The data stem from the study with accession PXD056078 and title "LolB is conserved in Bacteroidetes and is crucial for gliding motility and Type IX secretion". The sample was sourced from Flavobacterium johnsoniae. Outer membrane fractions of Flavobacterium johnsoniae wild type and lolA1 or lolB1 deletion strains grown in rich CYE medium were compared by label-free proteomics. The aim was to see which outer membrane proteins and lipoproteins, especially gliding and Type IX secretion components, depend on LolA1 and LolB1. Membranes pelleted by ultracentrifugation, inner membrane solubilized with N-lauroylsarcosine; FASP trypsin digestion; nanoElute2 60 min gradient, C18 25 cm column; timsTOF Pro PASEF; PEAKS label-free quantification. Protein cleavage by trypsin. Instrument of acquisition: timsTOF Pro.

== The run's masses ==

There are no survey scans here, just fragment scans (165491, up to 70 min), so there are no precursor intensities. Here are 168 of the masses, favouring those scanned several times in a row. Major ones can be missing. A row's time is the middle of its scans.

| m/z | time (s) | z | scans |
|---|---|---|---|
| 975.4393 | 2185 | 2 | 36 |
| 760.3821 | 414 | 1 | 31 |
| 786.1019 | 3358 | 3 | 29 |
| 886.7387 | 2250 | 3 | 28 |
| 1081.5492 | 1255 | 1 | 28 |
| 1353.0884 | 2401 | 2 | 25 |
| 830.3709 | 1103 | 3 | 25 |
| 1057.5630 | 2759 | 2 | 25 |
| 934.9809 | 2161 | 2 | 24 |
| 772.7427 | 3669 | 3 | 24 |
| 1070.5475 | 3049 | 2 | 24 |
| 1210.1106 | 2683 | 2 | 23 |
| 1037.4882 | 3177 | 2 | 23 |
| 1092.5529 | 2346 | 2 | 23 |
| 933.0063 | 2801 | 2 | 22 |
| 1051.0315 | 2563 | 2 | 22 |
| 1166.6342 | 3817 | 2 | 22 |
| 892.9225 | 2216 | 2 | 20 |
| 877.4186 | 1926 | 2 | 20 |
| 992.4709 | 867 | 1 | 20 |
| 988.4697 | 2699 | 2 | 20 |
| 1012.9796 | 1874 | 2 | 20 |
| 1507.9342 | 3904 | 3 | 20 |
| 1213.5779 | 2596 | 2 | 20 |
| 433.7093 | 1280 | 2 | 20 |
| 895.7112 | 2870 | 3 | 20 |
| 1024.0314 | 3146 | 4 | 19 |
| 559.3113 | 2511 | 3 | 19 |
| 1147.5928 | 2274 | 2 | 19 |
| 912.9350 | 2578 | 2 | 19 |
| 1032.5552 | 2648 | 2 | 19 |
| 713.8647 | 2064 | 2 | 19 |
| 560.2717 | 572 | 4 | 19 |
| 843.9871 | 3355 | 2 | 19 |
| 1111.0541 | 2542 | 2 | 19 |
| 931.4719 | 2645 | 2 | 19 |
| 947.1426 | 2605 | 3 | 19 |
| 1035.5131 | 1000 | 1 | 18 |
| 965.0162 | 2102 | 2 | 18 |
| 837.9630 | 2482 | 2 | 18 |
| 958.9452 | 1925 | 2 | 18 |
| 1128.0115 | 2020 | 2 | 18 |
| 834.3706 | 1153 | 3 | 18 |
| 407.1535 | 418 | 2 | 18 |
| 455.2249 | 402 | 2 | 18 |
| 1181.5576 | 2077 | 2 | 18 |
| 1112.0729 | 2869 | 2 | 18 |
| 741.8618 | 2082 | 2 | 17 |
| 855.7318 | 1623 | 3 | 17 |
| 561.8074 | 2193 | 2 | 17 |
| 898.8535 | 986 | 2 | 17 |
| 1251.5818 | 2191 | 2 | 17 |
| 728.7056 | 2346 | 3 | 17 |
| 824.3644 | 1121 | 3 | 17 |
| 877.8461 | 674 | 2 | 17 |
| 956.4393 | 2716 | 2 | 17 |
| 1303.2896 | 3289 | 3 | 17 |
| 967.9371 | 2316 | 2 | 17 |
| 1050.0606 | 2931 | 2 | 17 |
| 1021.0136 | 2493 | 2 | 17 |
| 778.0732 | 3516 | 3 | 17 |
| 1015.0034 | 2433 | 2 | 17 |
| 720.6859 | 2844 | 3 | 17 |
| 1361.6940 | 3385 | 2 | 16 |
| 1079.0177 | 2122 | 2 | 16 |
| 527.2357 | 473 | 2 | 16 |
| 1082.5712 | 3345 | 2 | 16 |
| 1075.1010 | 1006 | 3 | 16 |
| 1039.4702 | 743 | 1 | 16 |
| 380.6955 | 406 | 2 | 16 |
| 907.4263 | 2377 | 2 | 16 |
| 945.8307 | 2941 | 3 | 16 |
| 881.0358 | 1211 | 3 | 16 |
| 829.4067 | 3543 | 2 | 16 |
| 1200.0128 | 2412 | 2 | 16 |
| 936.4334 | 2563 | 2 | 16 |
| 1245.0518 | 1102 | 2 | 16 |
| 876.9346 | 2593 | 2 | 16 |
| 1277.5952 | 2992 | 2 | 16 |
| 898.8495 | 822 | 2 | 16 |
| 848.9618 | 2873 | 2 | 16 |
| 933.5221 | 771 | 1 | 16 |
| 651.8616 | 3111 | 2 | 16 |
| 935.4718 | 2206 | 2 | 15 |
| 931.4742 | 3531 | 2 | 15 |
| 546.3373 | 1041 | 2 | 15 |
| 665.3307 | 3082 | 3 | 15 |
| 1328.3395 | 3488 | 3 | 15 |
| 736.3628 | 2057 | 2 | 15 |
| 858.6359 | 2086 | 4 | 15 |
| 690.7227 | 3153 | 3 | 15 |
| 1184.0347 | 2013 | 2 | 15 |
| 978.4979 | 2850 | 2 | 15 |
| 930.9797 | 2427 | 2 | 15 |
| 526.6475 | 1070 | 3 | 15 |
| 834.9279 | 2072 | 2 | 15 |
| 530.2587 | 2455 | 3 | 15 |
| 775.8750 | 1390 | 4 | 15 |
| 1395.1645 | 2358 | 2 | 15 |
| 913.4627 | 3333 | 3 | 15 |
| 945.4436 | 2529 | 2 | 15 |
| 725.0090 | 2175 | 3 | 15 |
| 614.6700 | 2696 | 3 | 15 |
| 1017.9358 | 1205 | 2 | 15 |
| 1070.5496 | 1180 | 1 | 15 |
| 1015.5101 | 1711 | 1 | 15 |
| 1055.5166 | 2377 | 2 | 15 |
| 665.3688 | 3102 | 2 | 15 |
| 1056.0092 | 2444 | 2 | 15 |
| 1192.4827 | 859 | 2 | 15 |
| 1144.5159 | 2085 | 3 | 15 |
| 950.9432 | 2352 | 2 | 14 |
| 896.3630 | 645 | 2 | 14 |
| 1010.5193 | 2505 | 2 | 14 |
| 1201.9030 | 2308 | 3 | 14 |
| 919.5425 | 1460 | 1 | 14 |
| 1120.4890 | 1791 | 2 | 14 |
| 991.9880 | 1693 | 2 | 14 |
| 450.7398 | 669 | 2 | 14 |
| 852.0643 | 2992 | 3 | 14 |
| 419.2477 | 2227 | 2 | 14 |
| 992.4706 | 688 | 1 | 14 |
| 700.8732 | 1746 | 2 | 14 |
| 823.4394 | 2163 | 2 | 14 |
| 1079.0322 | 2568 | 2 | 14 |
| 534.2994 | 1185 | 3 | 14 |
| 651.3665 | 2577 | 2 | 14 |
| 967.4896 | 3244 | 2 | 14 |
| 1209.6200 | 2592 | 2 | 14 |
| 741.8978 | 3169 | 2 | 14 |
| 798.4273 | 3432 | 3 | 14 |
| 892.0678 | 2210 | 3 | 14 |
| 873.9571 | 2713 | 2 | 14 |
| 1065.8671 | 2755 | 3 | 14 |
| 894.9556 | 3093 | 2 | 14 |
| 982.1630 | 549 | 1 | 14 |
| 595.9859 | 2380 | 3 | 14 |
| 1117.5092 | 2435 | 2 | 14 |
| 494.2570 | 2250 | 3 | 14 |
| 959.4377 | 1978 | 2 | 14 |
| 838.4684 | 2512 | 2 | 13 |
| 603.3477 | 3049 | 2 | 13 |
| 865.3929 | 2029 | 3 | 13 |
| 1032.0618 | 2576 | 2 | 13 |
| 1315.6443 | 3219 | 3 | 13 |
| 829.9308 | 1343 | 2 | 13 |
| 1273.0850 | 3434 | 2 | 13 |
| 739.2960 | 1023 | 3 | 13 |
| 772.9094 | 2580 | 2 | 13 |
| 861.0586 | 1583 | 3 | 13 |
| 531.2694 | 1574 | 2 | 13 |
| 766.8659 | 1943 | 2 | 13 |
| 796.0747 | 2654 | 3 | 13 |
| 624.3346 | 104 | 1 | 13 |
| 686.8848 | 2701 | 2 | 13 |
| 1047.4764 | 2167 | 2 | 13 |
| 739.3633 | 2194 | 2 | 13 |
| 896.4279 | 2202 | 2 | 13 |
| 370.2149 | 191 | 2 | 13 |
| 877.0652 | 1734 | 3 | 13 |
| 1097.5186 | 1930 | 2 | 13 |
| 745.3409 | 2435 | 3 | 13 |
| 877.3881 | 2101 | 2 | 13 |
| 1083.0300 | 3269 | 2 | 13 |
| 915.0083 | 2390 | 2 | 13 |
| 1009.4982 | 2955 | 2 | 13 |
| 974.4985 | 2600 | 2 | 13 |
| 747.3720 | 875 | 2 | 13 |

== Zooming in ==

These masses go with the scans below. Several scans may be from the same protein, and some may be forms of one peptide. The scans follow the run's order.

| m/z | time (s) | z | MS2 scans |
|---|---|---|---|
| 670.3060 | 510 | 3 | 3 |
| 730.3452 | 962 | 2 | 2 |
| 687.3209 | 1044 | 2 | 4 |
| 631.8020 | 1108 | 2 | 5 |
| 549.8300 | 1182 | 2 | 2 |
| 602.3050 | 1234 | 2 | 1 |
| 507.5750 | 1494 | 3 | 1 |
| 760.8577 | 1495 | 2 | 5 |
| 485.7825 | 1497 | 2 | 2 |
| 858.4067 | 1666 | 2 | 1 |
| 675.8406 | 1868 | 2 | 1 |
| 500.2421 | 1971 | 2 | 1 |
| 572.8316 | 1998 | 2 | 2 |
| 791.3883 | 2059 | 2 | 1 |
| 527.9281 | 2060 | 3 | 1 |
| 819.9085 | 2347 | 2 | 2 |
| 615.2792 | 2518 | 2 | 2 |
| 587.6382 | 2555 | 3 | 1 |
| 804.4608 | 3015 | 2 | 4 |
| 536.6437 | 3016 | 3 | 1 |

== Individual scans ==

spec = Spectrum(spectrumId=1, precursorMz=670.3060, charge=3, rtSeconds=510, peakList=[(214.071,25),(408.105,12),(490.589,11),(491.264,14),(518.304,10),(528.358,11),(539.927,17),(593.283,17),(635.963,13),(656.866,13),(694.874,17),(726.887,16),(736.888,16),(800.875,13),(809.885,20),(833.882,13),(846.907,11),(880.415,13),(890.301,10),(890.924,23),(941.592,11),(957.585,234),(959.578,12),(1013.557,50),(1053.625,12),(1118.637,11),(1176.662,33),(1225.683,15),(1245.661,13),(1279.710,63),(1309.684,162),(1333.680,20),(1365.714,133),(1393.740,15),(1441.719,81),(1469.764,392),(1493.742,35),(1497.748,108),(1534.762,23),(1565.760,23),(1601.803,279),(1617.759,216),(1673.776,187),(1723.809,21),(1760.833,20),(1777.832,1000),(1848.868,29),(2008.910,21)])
Plausible peptides: unassigned

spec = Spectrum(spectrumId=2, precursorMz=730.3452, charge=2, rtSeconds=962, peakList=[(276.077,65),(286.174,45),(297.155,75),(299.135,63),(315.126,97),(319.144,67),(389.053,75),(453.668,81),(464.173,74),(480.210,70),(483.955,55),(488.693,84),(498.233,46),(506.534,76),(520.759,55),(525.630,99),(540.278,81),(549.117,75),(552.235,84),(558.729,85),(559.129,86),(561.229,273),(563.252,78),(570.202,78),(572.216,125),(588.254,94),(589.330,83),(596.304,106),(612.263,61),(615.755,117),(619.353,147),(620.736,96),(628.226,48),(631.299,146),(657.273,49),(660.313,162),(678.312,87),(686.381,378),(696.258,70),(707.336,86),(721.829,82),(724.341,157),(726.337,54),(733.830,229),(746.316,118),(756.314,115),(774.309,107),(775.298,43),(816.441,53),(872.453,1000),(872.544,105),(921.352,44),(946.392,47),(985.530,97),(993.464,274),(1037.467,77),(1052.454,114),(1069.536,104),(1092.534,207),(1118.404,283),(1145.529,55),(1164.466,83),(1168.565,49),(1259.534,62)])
Plausible peptides:
1. AENC(cam)IGEPAQTAAK	0.75
Assignments: y6 at 589.330, y7 +P at 686.381, y9 +GE at 872.453, y10 +I at 985.530, b3 +AEN at 315.126, b5 +C(cam)I at 588.254, b7 +GE at 774.309, b10-18 at 1052.454, a7 at 746.316, parent-17^2 at 721.829, internal PAQ at 297.155, internal PAQTAA at 540.278

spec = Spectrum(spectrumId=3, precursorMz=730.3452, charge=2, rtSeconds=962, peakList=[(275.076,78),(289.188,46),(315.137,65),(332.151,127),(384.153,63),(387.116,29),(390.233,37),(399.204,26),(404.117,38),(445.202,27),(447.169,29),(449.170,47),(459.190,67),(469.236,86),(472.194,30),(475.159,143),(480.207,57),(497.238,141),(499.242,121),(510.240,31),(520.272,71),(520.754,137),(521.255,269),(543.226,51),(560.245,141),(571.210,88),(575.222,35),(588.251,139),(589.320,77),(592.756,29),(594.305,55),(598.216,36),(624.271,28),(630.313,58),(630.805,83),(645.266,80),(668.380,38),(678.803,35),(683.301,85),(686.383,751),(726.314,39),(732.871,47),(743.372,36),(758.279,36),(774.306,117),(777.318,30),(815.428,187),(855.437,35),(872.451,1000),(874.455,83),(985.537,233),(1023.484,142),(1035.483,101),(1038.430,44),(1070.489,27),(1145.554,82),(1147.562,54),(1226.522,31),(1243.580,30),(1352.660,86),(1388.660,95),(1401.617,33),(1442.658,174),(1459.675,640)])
Plausible peptides:
1. AENC(cam)IGEPAQTAAK	0.99
Assignments: y3 +AAK at 289.188, y4 +T at 390.233, y6 +AQ at 589.320, y7 +P at 686.383, y8 +E at 815.428, y9 +G at 872.451, y10 +I at 985.537, y11 +C(cam) at 1145.554, y12^2 +N at 630.313, y13 +E at 1388.660, b4 at 475.159, b5 +I at 588.251, b6 +G at 645.266, b7 +E at 774.306, y7-18 at 668.380, y8-18^2 at 399.204, y9-17 at 855.437, b5-17 at 571.210, a4 at 447.169

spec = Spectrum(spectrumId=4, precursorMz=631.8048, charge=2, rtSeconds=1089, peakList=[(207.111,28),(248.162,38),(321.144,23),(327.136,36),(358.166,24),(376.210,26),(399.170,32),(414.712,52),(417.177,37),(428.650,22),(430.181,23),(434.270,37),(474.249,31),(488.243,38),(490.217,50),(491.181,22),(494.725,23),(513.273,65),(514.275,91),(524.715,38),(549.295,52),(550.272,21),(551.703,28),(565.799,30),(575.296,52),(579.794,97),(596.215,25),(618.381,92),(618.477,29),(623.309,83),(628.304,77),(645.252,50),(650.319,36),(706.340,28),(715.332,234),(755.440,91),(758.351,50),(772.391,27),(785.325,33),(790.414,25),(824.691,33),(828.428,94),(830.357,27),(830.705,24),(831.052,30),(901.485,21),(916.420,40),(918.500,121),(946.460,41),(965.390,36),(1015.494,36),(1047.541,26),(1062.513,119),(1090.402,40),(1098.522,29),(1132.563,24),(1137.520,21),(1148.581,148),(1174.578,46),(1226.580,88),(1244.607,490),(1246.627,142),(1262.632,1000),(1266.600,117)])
Plausible peptides:
1. EASFLSDHQTK	0.99
Assignments: y2 +TK at 248.162, y3 +Q at 376.210, y4 +H at 513.273, y5 +D at 628.304, y6 +S at 715.332, y6^2 at 358.166, y7 +L at 828.428, y7^2 at 414.712, y8^2 +F at 488.243, y9 +S at 1062.513, b4-18 at 417.177

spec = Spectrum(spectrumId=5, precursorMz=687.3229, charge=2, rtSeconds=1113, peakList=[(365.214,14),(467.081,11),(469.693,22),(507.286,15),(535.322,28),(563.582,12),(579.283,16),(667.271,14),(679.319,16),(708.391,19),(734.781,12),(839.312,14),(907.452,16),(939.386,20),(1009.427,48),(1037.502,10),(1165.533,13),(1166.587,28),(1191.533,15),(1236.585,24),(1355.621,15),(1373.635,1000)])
Plausible peptides:
1. HAEEEAGDVAFAK	0.90
Assignments: y3 +FAK at 365.214, y5 +VA at 535.322, y9 at 907.452, y11 +EE at 1165.533, y12 +A at 1236.585, b6 at 667.271, b8 +GD at 839.312, b9^2 +V at 469.693, b10 +A at 1009.427, parent at 1373.635

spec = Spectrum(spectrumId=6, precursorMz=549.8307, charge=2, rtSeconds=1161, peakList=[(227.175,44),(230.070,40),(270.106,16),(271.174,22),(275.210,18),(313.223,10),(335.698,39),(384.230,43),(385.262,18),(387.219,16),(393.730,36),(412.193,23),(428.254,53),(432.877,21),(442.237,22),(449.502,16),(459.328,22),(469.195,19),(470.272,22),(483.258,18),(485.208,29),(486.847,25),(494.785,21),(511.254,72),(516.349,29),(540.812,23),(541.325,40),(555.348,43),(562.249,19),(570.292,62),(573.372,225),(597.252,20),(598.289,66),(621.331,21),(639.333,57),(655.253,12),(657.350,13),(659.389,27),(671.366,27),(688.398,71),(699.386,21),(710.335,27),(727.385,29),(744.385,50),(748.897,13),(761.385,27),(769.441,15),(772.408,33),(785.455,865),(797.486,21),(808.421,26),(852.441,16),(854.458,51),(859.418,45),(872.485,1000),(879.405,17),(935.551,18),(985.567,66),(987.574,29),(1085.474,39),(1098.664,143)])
Plausible peptides:
1. LISPDGGALKK	0.99
Assignments: y2 +KK at 275.210, y4 +AL at 459.328, y5 +G at 516.349, y6 +G at 573.372, y7 +D at 688.398, y8 +P at 785.455, y9 +S at 872.485, y10 +I at 985.567, b2 +LI at 227.175, y7-17 at 671.366, y7-18^2 at 335.698, internal PDG at 270.106, internal ALK at 313.223, internal PDGGAL at 511.254

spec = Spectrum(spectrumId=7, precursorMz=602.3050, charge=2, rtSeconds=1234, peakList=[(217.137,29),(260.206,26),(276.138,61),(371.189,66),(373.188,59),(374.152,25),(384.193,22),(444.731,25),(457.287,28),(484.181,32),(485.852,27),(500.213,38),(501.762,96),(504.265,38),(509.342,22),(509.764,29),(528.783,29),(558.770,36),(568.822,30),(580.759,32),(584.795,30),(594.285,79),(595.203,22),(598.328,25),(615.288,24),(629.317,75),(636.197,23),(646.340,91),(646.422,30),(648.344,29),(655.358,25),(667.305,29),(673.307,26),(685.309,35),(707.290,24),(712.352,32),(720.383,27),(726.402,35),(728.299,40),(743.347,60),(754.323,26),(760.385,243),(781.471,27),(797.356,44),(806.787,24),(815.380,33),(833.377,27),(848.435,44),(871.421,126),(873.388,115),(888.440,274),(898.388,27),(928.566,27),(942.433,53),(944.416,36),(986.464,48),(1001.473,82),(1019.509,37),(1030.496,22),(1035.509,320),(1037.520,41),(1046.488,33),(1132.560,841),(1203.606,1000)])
Plausible peptides:
1. APFQNQEEIK	0.99
Assignments: y5 at 646.340, y6 +N at 760.385, y7 +Q at 888.440, y7^2 at 444.731, y8 +F at 1035.509, y9 +P at 1132.560, b7 at 815.380, b8 +E at 944.416, y5-17 at 629.317, y6-17 at 743.347, y7-17 at 871.421, b7-18 at 797.356, parent at 1203.606, internal PFQ at 373.188, internal QNQE at 500.213, internal PFQNQ at 615.288

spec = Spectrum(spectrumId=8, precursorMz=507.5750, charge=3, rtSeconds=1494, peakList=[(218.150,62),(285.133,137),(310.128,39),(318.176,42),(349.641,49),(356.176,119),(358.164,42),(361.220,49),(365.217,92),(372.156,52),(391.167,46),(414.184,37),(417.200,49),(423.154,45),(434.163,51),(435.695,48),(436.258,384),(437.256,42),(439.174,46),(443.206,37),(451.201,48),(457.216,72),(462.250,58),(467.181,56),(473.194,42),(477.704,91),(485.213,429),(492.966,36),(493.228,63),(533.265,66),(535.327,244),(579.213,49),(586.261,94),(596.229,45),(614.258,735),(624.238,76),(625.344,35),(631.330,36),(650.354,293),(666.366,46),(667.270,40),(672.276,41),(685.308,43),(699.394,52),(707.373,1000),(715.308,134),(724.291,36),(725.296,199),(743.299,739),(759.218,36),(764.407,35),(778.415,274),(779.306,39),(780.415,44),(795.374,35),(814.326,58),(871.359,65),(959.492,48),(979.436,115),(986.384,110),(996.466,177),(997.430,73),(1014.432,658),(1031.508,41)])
Relative to scan 5, the neutral mass is about 147.07 Da heavier. The peaks in common include scan 5's y3 and y5. Moved by the same mass: that scan's b6 to 814.326 (b7 here), b8 to 986.384 (b9 here).
Plausible peptides:
1. FHAEEEAGDVAFAK	0.99
Assignments: y2 +AK at 218.150, y3 +F at 365.217, y4 +A at 436.258, y5 +V at 535.327, y6 +D at 650.354, y7 +G at 707.373, y8 +A at 778.415, b2 +FH at 285.133, b3 +A at 356.176, b4 +E at 485.213, b5 +E at 614.258, b6 +E at 743.299, b6^2 at 372.156, b7 +A at 814.326, b8 +G at 871.359, b9 +D at 986.384, b6-18 at 725.296, a5 at 586.261, a6 at 715.308

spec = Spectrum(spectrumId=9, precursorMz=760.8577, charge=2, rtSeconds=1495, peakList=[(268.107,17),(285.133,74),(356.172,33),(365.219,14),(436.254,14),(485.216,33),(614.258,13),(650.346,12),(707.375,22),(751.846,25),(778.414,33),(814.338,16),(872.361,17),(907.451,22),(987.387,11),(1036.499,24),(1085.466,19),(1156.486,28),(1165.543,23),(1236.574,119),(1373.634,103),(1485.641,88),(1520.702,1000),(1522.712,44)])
Same neutral mass as scan 8, in a different charge state and at about the same time. Recurring here: that scan's b4, b5, b7, y3, y4, y6, y7 and y8.
Plausible peptides:
1. FHAEEEAGDVAFAK	0.99
Assignments: y3 +FAK at 365.219, y4 +A at 436.254, y6 +DV at 650.346, y7 +G at 707.375, y8 +A at 778.414, y9 +E at 907.451, y10 +E at 1036.499, y11 +E at 1165.543, y12 +A at 1236.574, y13 +H at 1373.634, b2 +FH at 285.133, b3 +A at 356.172, b4 +E at 485.216, b5 +E at 614.258, b7 +EA at 814.338, b10 +GDV at 1085.466, b11 +A at 1156.486, parent-18^2 at 751.846, parent at 1520.702

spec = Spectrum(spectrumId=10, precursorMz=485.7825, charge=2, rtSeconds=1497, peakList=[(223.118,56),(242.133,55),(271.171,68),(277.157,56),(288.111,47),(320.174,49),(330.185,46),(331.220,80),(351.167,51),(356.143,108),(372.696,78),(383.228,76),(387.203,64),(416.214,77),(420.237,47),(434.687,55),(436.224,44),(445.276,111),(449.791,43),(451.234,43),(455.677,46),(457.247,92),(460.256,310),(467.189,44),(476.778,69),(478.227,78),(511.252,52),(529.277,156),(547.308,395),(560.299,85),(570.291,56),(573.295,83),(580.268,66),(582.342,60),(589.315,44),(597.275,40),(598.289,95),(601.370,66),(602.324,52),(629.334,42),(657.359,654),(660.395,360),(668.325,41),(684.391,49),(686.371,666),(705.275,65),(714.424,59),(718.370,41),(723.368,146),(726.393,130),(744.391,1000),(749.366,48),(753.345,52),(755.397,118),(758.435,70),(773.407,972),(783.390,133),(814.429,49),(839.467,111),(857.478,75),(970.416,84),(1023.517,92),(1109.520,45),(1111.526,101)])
Relative to scan 6, this peptide measures about 128.10 Da lighter. Shifted by that mass: that scan's y6 to 445.276 (y5 here), y7 to 560.299 (y6 here), y8 to 657.359 (y7 here), y9 to 744.391 (y8 here), y10 to 857.478 (y9 here).
Plausible peptides:
1. LISPDGGALK	0.99
Assignments: y5 at 445.276, y6 +D at 560.299, y7 +P at 657.359, y8 +S at 744.391, y8^2 at 372.696, y9 +I at 857.478, y7-18^2 at 320.174, y9-18 at 839.467, y9-18^2 at 420.237, parent-18^2 at 476.778, internal PDGGAL at 511.252

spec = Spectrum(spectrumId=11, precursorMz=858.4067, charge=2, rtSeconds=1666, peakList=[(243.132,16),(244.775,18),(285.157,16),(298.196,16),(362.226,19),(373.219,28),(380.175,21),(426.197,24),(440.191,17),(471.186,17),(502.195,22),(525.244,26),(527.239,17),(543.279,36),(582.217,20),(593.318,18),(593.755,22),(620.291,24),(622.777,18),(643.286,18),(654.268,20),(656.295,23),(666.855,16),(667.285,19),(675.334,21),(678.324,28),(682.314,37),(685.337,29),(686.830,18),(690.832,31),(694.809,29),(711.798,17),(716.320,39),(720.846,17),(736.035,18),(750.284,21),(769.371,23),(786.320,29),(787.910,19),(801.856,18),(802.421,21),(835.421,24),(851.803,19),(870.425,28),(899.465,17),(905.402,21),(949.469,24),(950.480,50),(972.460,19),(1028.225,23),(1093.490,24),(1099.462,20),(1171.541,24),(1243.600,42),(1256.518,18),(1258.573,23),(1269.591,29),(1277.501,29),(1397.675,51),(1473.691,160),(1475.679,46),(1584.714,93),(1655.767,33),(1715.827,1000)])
Plausible peptides:
1. IETEFFNETENSKK	0.99
Assignments: y7 at 835.421, y8 +N at 949.469, y10 +FF at 1243.600, y11^2 +E at 686.830, y12 +T at 1473.691, y13^2 +E at 801.856, b2 +IE at 243.132, b5 +TEF at 620.291, y13-18 at 1584.714, b9-18 at 1093.490, parent at 1715.827

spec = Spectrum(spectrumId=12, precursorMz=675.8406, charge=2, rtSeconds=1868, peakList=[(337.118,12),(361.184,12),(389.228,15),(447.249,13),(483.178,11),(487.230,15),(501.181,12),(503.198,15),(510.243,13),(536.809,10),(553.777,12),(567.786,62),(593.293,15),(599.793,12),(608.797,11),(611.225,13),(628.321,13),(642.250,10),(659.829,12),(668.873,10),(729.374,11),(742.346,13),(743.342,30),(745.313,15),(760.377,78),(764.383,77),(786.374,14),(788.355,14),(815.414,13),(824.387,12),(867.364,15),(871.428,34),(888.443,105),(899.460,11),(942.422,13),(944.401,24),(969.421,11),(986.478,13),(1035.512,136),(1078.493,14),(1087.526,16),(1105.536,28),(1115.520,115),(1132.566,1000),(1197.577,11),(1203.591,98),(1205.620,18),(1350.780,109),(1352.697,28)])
Relative to scan 7, the neutral mass is about 147.07 Da heavier. Recurring here: that scan's y6, y7, y8 and y9.
Plausible peptides:
1. FAPFQNQEEIK	0.99
Assignments: y6 at 760.377, y7 +Q at 888.443, y8 +F at 1035.512, y9 +P at 1132.566, y10 +A at 1203.591, y10-18^2 at 593.293, internal PFQN at 487.230

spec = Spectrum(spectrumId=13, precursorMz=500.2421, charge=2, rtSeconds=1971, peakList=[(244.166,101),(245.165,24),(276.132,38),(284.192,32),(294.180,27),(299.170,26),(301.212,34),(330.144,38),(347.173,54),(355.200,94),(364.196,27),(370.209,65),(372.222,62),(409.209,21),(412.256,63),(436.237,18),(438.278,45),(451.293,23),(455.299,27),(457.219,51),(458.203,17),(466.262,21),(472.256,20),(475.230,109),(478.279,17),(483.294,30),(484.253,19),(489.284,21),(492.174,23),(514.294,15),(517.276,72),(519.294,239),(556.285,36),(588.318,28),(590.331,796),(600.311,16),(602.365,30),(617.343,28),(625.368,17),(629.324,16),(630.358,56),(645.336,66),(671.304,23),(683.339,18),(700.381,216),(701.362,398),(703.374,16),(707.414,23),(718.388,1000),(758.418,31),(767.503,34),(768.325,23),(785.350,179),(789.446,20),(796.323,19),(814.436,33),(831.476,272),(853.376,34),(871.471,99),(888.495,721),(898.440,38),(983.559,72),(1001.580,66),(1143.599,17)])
Plausible peptides:
1. TLNDFDFK	0.90
Assignments: y2 +FK at 294.180, y3 +D at 409.209, y4 +F at 556.285, y5 +D at 671.304, y6 +N at 785.350, y7 +L at 898.440, b7 at 853.376, y6-17 at 768.325

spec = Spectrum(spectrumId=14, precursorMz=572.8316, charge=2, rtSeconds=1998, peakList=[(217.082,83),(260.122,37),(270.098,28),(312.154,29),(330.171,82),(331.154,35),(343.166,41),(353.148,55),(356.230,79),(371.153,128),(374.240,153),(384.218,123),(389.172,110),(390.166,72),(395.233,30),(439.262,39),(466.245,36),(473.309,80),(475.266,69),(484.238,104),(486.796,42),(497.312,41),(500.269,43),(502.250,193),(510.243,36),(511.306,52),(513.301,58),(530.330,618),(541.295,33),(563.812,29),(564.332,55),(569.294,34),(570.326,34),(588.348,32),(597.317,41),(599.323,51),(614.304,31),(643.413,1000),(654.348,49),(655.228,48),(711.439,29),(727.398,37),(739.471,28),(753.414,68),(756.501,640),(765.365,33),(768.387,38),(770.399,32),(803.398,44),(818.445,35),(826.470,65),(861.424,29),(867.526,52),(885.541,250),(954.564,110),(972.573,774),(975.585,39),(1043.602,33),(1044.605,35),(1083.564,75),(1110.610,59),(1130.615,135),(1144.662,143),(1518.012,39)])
Plausible peptides:
1. TASEILGVQVK	0.99
Assignments: y3 +QVK at 374.240, y4 +V at 473.309, y5 +G at 530.330, y6 +L at 643.413, y7 +I at 756.501, y8 +E at 885.541, y9 +S at 972.573, y9^2 at 486.796, y10 +A at 1043.602, b3 +TAS at 260.122, b4 +E at 389.172, b5 +I at 502.250, y3-18 at 356.230, y5-17 at 513.301, y7-17 at 739.471, y8-18 at 867.526, y9-18 at 954.564, b4-18 at 371.153, b5-18 at 484.238, b6-18 at 597.317, b7-18 at 654.348, b8-18 at 753.414, parent at 1144.662, internal SE at 217.082, y10 isotope at 1044.605

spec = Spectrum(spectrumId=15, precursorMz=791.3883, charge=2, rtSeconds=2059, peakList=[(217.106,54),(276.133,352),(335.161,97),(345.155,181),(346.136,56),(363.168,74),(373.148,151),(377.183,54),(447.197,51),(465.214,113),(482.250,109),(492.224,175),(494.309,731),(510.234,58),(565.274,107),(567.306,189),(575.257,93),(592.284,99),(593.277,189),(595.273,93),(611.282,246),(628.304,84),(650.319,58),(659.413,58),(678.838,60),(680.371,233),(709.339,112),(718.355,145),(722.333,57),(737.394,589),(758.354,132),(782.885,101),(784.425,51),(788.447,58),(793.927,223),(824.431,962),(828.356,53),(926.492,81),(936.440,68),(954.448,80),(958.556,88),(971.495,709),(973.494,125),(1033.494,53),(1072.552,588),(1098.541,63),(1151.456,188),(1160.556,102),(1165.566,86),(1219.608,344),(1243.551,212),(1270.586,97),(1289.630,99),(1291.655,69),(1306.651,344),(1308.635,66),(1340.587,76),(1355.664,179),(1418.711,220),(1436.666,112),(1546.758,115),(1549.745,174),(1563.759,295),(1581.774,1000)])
Plausible peptides:
1. FQSFTFSGGEPHIK	0.99
Assignments: y4 at 494.309, y6 +GE at 680.371, y7 +G at 737.394, y8 +S at 824.431, y9 +F at 971.495, y10 +T at 1072.552, y11 +F at 1219.608, y12 +S at 1306.651, b2 +FQ at 276.133, b3 +S at 363.168, b4 +F at 510.234, b5 +T at 611.282, b6 +F at 758.354, y12-17 at 1289.630, b3-18 at 345.155, b3-17 at 346.136, b4-18 at 492.224, b5-18 at 593.277, b7-17 at 828.356, b13-18^2 at 709.339, parent-17^2 at 782.885, parent at 1581.774

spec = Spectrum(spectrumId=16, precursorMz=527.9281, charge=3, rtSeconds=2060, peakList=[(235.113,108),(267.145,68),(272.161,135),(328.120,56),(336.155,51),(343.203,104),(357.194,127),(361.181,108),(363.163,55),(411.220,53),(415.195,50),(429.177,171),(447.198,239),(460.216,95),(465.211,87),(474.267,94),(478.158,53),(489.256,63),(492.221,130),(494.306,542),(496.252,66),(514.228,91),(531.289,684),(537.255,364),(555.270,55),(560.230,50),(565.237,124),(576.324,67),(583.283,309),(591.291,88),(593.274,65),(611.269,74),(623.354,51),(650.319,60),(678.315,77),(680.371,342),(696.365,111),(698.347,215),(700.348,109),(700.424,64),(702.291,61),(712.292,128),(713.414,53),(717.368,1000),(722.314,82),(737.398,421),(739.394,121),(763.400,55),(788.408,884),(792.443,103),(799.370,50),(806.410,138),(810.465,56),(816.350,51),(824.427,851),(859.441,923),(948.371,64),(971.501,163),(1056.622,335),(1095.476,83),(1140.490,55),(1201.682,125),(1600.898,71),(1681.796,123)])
The same neutral mass as scan 15, at another charge and at about the same time. Shared peaks include that scan's b3, y4, y6, y7, y8 and y9.
Plausible peptides:
1. FQSFTFSGGEPHIK	0.99
Assignments: y4 at 494.306, y5 +E at 623.354, y6 +G at 680.371, y7 +G at 737.398, y8 +S at 824.427, y9 +F at 971.501, b3 +FQS at 363.163, y8-18 at 806.410, b4-18 at 492.221, b5-18 at 593.274, internal SFT at 336.155

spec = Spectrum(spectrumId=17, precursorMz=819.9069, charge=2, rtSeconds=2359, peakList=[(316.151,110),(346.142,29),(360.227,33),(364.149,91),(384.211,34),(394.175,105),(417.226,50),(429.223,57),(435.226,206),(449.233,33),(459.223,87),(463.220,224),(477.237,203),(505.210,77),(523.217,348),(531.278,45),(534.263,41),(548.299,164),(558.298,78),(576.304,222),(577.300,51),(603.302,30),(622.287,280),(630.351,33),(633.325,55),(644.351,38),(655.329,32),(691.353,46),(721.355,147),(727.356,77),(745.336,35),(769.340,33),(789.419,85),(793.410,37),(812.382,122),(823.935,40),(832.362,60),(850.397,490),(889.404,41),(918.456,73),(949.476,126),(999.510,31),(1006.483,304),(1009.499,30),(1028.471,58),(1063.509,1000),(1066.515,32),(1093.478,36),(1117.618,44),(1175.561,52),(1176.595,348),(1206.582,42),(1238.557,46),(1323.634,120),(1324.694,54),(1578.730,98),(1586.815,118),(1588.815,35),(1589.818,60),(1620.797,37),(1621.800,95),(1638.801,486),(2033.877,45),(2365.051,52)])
Plausible peptides:
1. VSEFLGGVEVVEC(cam)SK	0.99
Assignments: y3 +C(cam)SK at 394.175, y4 +E at 523.217, y5 +V at 622.287, y6 +V at 721.355, y7 +E at 850.397, y8 +V at 949.476, y9 +G at 1006.483, y10 +G at 1063.509, y11 +L at 1176.595, b3 +VSE at 316.151, b4 +F at 463.220, b5 +L at 576.304, b6 +G at 633.325, b8 +GV at 789.419, b9 +E at 918.456, y4-18 at 505.210, b5-18 at 558.298, b10-18 at 999.510, a4 at 435.226, parent at 1638.801, internal SEF-18 at 346.142, internal SEF at 364.149, internal SEFL at 477.237

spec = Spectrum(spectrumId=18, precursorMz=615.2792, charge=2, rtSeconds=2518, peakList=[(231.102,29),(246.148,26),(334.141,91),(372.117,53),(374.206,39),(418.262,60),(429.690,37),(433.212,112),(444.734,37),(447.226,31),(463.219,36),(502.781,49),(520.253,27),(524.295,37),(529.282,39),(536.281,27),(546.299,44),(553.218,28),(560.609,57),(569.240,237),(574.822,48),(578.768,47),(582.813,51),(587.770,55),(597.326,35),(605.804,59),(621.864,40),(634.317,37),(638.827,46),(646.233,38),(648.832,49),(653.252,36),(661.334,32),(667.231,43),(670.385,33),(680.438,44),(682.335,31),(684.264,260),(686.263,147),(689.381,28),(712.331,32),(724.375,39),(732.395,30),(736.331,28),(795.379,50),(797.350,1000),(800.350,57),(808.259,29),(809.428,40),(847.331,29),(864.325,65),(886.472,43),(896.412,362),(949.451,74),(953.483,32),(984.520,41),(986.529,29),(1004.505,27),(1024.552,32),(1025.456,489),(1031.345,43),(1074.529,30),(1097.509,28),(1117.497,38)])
Plausible peptides:
1. GFEVLDC(cam)FDK	0.99
Assignments: y4 at 569.240, y5 +D at 684.264, y6 +L at 797.350, y7 +V at 896.412, y8 +E at 1025.456, b3 +GFE at 334.141, b4 +V at 433.212, b5 +L at 546.299, y5-17 at 667.231

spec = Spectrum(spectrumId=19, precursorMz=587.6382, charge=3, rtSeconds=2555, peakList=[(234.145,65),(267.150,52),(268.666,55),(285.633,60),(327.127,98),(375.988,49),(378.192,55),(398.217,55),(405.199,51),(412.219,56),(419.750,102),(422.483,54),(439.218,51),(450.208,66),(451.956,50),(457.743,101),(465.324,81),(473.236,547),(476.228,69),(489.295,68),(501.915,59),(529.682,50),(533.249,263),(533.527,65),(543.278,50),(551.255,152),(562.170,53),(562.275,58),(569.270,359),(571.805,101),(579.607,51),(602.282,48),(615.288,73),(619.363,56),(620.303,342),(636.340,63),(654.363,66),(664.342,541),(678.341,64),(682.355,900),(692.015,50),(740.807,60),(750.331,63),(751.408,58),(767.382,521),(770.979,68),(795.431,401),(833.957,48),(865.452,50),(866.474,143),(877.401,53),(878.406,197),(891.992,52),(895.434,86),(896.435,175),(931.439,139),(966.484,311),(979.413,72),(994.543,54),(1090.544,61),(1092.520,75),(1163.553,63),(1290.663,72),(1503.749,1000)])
Plausible peptides:
1. AHASTTIIAQFFPNDK	0.90
Assignments: y4 at 473.236, y5 +F at 620.303, y6 +F at 767.382, y7 +Q at 895.434, y8 +A at 966.484, b6 at 569.270, b7 +I at 682.355, b8 +I at 795.431, b8^2 at 398.217, b9 +A at 866.474, b10 +Q at 994.543, y5-18 at 602.282, y6-17 at 750.331, y7-17 at 878.406, y7-18^2 at 439.218, b5-18 at 450.208, b6-18 at 551.255, b7-18 at 664.342, a7 at 654.363

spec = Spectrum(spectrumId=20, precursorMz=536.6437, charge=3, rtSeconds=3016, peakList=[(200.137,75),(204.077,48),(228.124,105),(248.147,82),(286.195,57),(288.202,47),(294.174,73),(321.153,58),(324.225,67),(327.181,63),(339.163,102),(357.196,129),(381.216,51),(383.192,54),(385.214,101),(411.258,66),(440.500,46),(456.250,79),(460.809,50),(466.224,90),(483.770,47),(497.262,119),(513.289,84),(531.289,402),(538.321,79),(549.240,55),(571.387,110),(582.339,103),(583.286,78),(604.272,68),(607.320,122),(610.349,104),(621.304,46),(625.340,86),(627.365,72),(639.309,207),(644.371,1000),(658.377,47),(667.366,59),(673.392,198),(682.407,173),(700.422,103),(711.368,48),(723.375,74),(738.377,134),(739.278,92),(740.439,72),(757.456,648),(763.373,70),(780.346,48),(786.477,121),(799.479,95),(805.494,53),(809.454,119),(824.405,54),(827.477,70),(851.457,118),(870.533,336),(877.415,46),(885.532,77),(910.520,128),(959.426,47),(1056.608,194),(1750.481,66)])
Plausible peptides:
1. NLQPGEVLLLENLR	0.90
Assignments: y2 +LR at 288.202, y4 +EN at 531.289, y5 +L at 644.371, y6 +L at 757.456, y7 +L at 870.533, b6 at 639.309, b7 +V at 738.377, b8 +L at 851.457, b3-17 at 339.163, b6-18 at 621.304, a2 at 200.137, internal PGEV at 383.192

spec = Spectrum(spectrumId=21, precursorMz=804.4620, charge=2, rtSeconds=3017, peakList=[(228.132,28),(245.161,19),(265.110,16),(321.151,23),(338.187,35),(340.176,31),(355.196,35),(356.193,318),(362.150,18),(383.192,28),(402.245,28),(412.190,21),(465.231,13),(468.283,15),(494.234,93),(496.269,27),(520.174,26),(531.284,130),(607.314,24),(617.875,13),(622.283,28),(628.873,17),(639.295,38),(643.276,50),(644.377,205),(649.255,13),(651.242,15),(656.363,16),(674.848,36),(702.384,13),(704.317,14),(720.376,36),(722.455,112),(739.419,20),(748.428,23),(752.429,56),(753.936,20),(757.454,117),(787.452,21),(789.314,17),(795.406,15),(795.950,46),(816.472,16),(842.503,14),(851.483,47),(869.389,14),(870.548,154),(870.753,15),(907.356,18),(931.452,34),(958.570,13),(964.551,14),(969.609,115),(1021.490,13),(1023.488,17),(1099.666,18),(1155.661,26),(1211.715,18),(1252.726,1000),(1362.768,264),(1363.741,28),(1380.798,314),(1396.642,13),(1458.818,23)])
The same neutral mass as scan 20, in a different charge state and at about the same time. Shared peaks include scan 20's y4, y5, y6 and y7.
Plausible peptides:
1. NLQPGEVLLLENLR	0.99
Assignments: y3 +NLR at 402.245, y4 +E at 531.284, y5 +L at 644.377, y6 +L at 757.454, y7 +L at 870.548, y8 +V at 969.609, y10 +GE at 1155.661, y11 +P at 1252.726, y12 +Q at 1380.798, b2 +NL at 228.132, b3 +Q at 356.193, b9 at 964.551, y12-18 at 1362.768, y12-17 at 1363.741, b3-18 at 338.187, b6-17 at 622.283, b7-18 at 720.376, parent-17^2 at 795.950, internal PGEV at 383.192

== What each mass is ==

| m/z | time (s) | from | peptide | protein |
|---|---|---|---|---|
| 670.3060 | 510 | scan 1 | unknown | - |
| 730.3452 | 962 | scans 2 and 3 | AENC(cam)IGEPAQTAAK | pgk |
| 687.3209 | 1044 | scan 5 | HAEEEAGDVAFAK | pgk |
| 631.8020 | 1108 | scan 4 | EASFLSDHQTK | Winged helix DNA-binding domain-containing protein (A5FLK3) |
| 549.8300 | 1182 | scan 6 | LISPDGGALKK | Ribose-phosphate pyrophosphokinase (A0A1M5RYJ3) |
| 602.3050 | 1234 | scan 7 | APFQNQEEIK | Ribose-phosphate pyrophosphokinase (A0A1M5RYJ3) |
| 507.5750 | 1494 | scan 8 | FHAEEEAGDVAFAK | pgk |
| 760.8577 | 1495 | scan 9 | FHAEEEAGDVAFAK | pgk |
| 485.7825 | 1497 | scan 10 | LISPDGGALK | Ribose-phosphate pyrophosphokinase (A0A1M5RYJ3) |
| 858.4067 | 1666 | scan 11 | IETEFFNETENSKK | Winged helix DNA-binding domain-containing protein (A5FLK3) |
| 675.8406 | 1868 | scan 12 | FAPFQNQEEIK | Ribose-phosphate pyrophosphokinase (A0A1M5RYJ3) |
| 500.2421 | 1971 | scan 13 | TLNDFDFK | pgk |
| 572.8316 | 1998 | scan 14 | TASEILGVQVK | pgk |
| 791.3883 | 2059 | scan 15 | FQSFTFSGGEPHIK | Ribose-phosphate pyrophosphokinase (A0A1M5RYJ3) |
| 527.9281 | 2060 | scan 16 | FQSFTFSGGEPHIK | Ribose-phosphate pyrophosphokinase (A0A1M5RYJ3) |
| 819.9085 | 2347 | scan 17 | VSEFLGGVEVVEC(cam)SK | Ribose-phosphate pyrophosphokinase (A0A1M5RYJ3) |
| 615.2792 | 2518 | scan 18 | GFEVLDC(cam)FDK | Ribose-phosphate pyrophosphokinase (A0A1M5RYJ3) |
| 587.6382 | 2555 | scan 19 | AHASTTIIAQFFPNDK | pgk |
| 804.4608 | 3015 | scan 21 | NLQPGEVLLLENLR | pgk |
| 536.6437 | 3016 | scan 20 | NLQPGEVLLLENLR | pgk |

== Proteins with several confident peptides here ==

- Scans 3, 5, 8, 9, 13, 14, 19, 20 and 21: 7 peptides of Phosphoglycerate kinase (pgk, A0A1M6PP41). These scans cover residues 3-10, 77-87, 89-130 and 150-165 of its 395 residues. Scan 2 may belong here too.
- Scans 4 and 11: 2 peptides of Winged helix DNA-binding domain-containing protein (Fjoh_0878, A5FLK3). These scans cover residues 280-290 and 323-336 of its 357 residues.
- Scans 6, 7, 10, 12, 15, 16, 17 and 18: 7 peptides of Ribose-phosphate pyrophosphokinase (SAMN05444388_10957, A0A1M5RYJ3). These scans cover residues 9-33, 152-162, 166-180 and 244-253 of its 275 residues.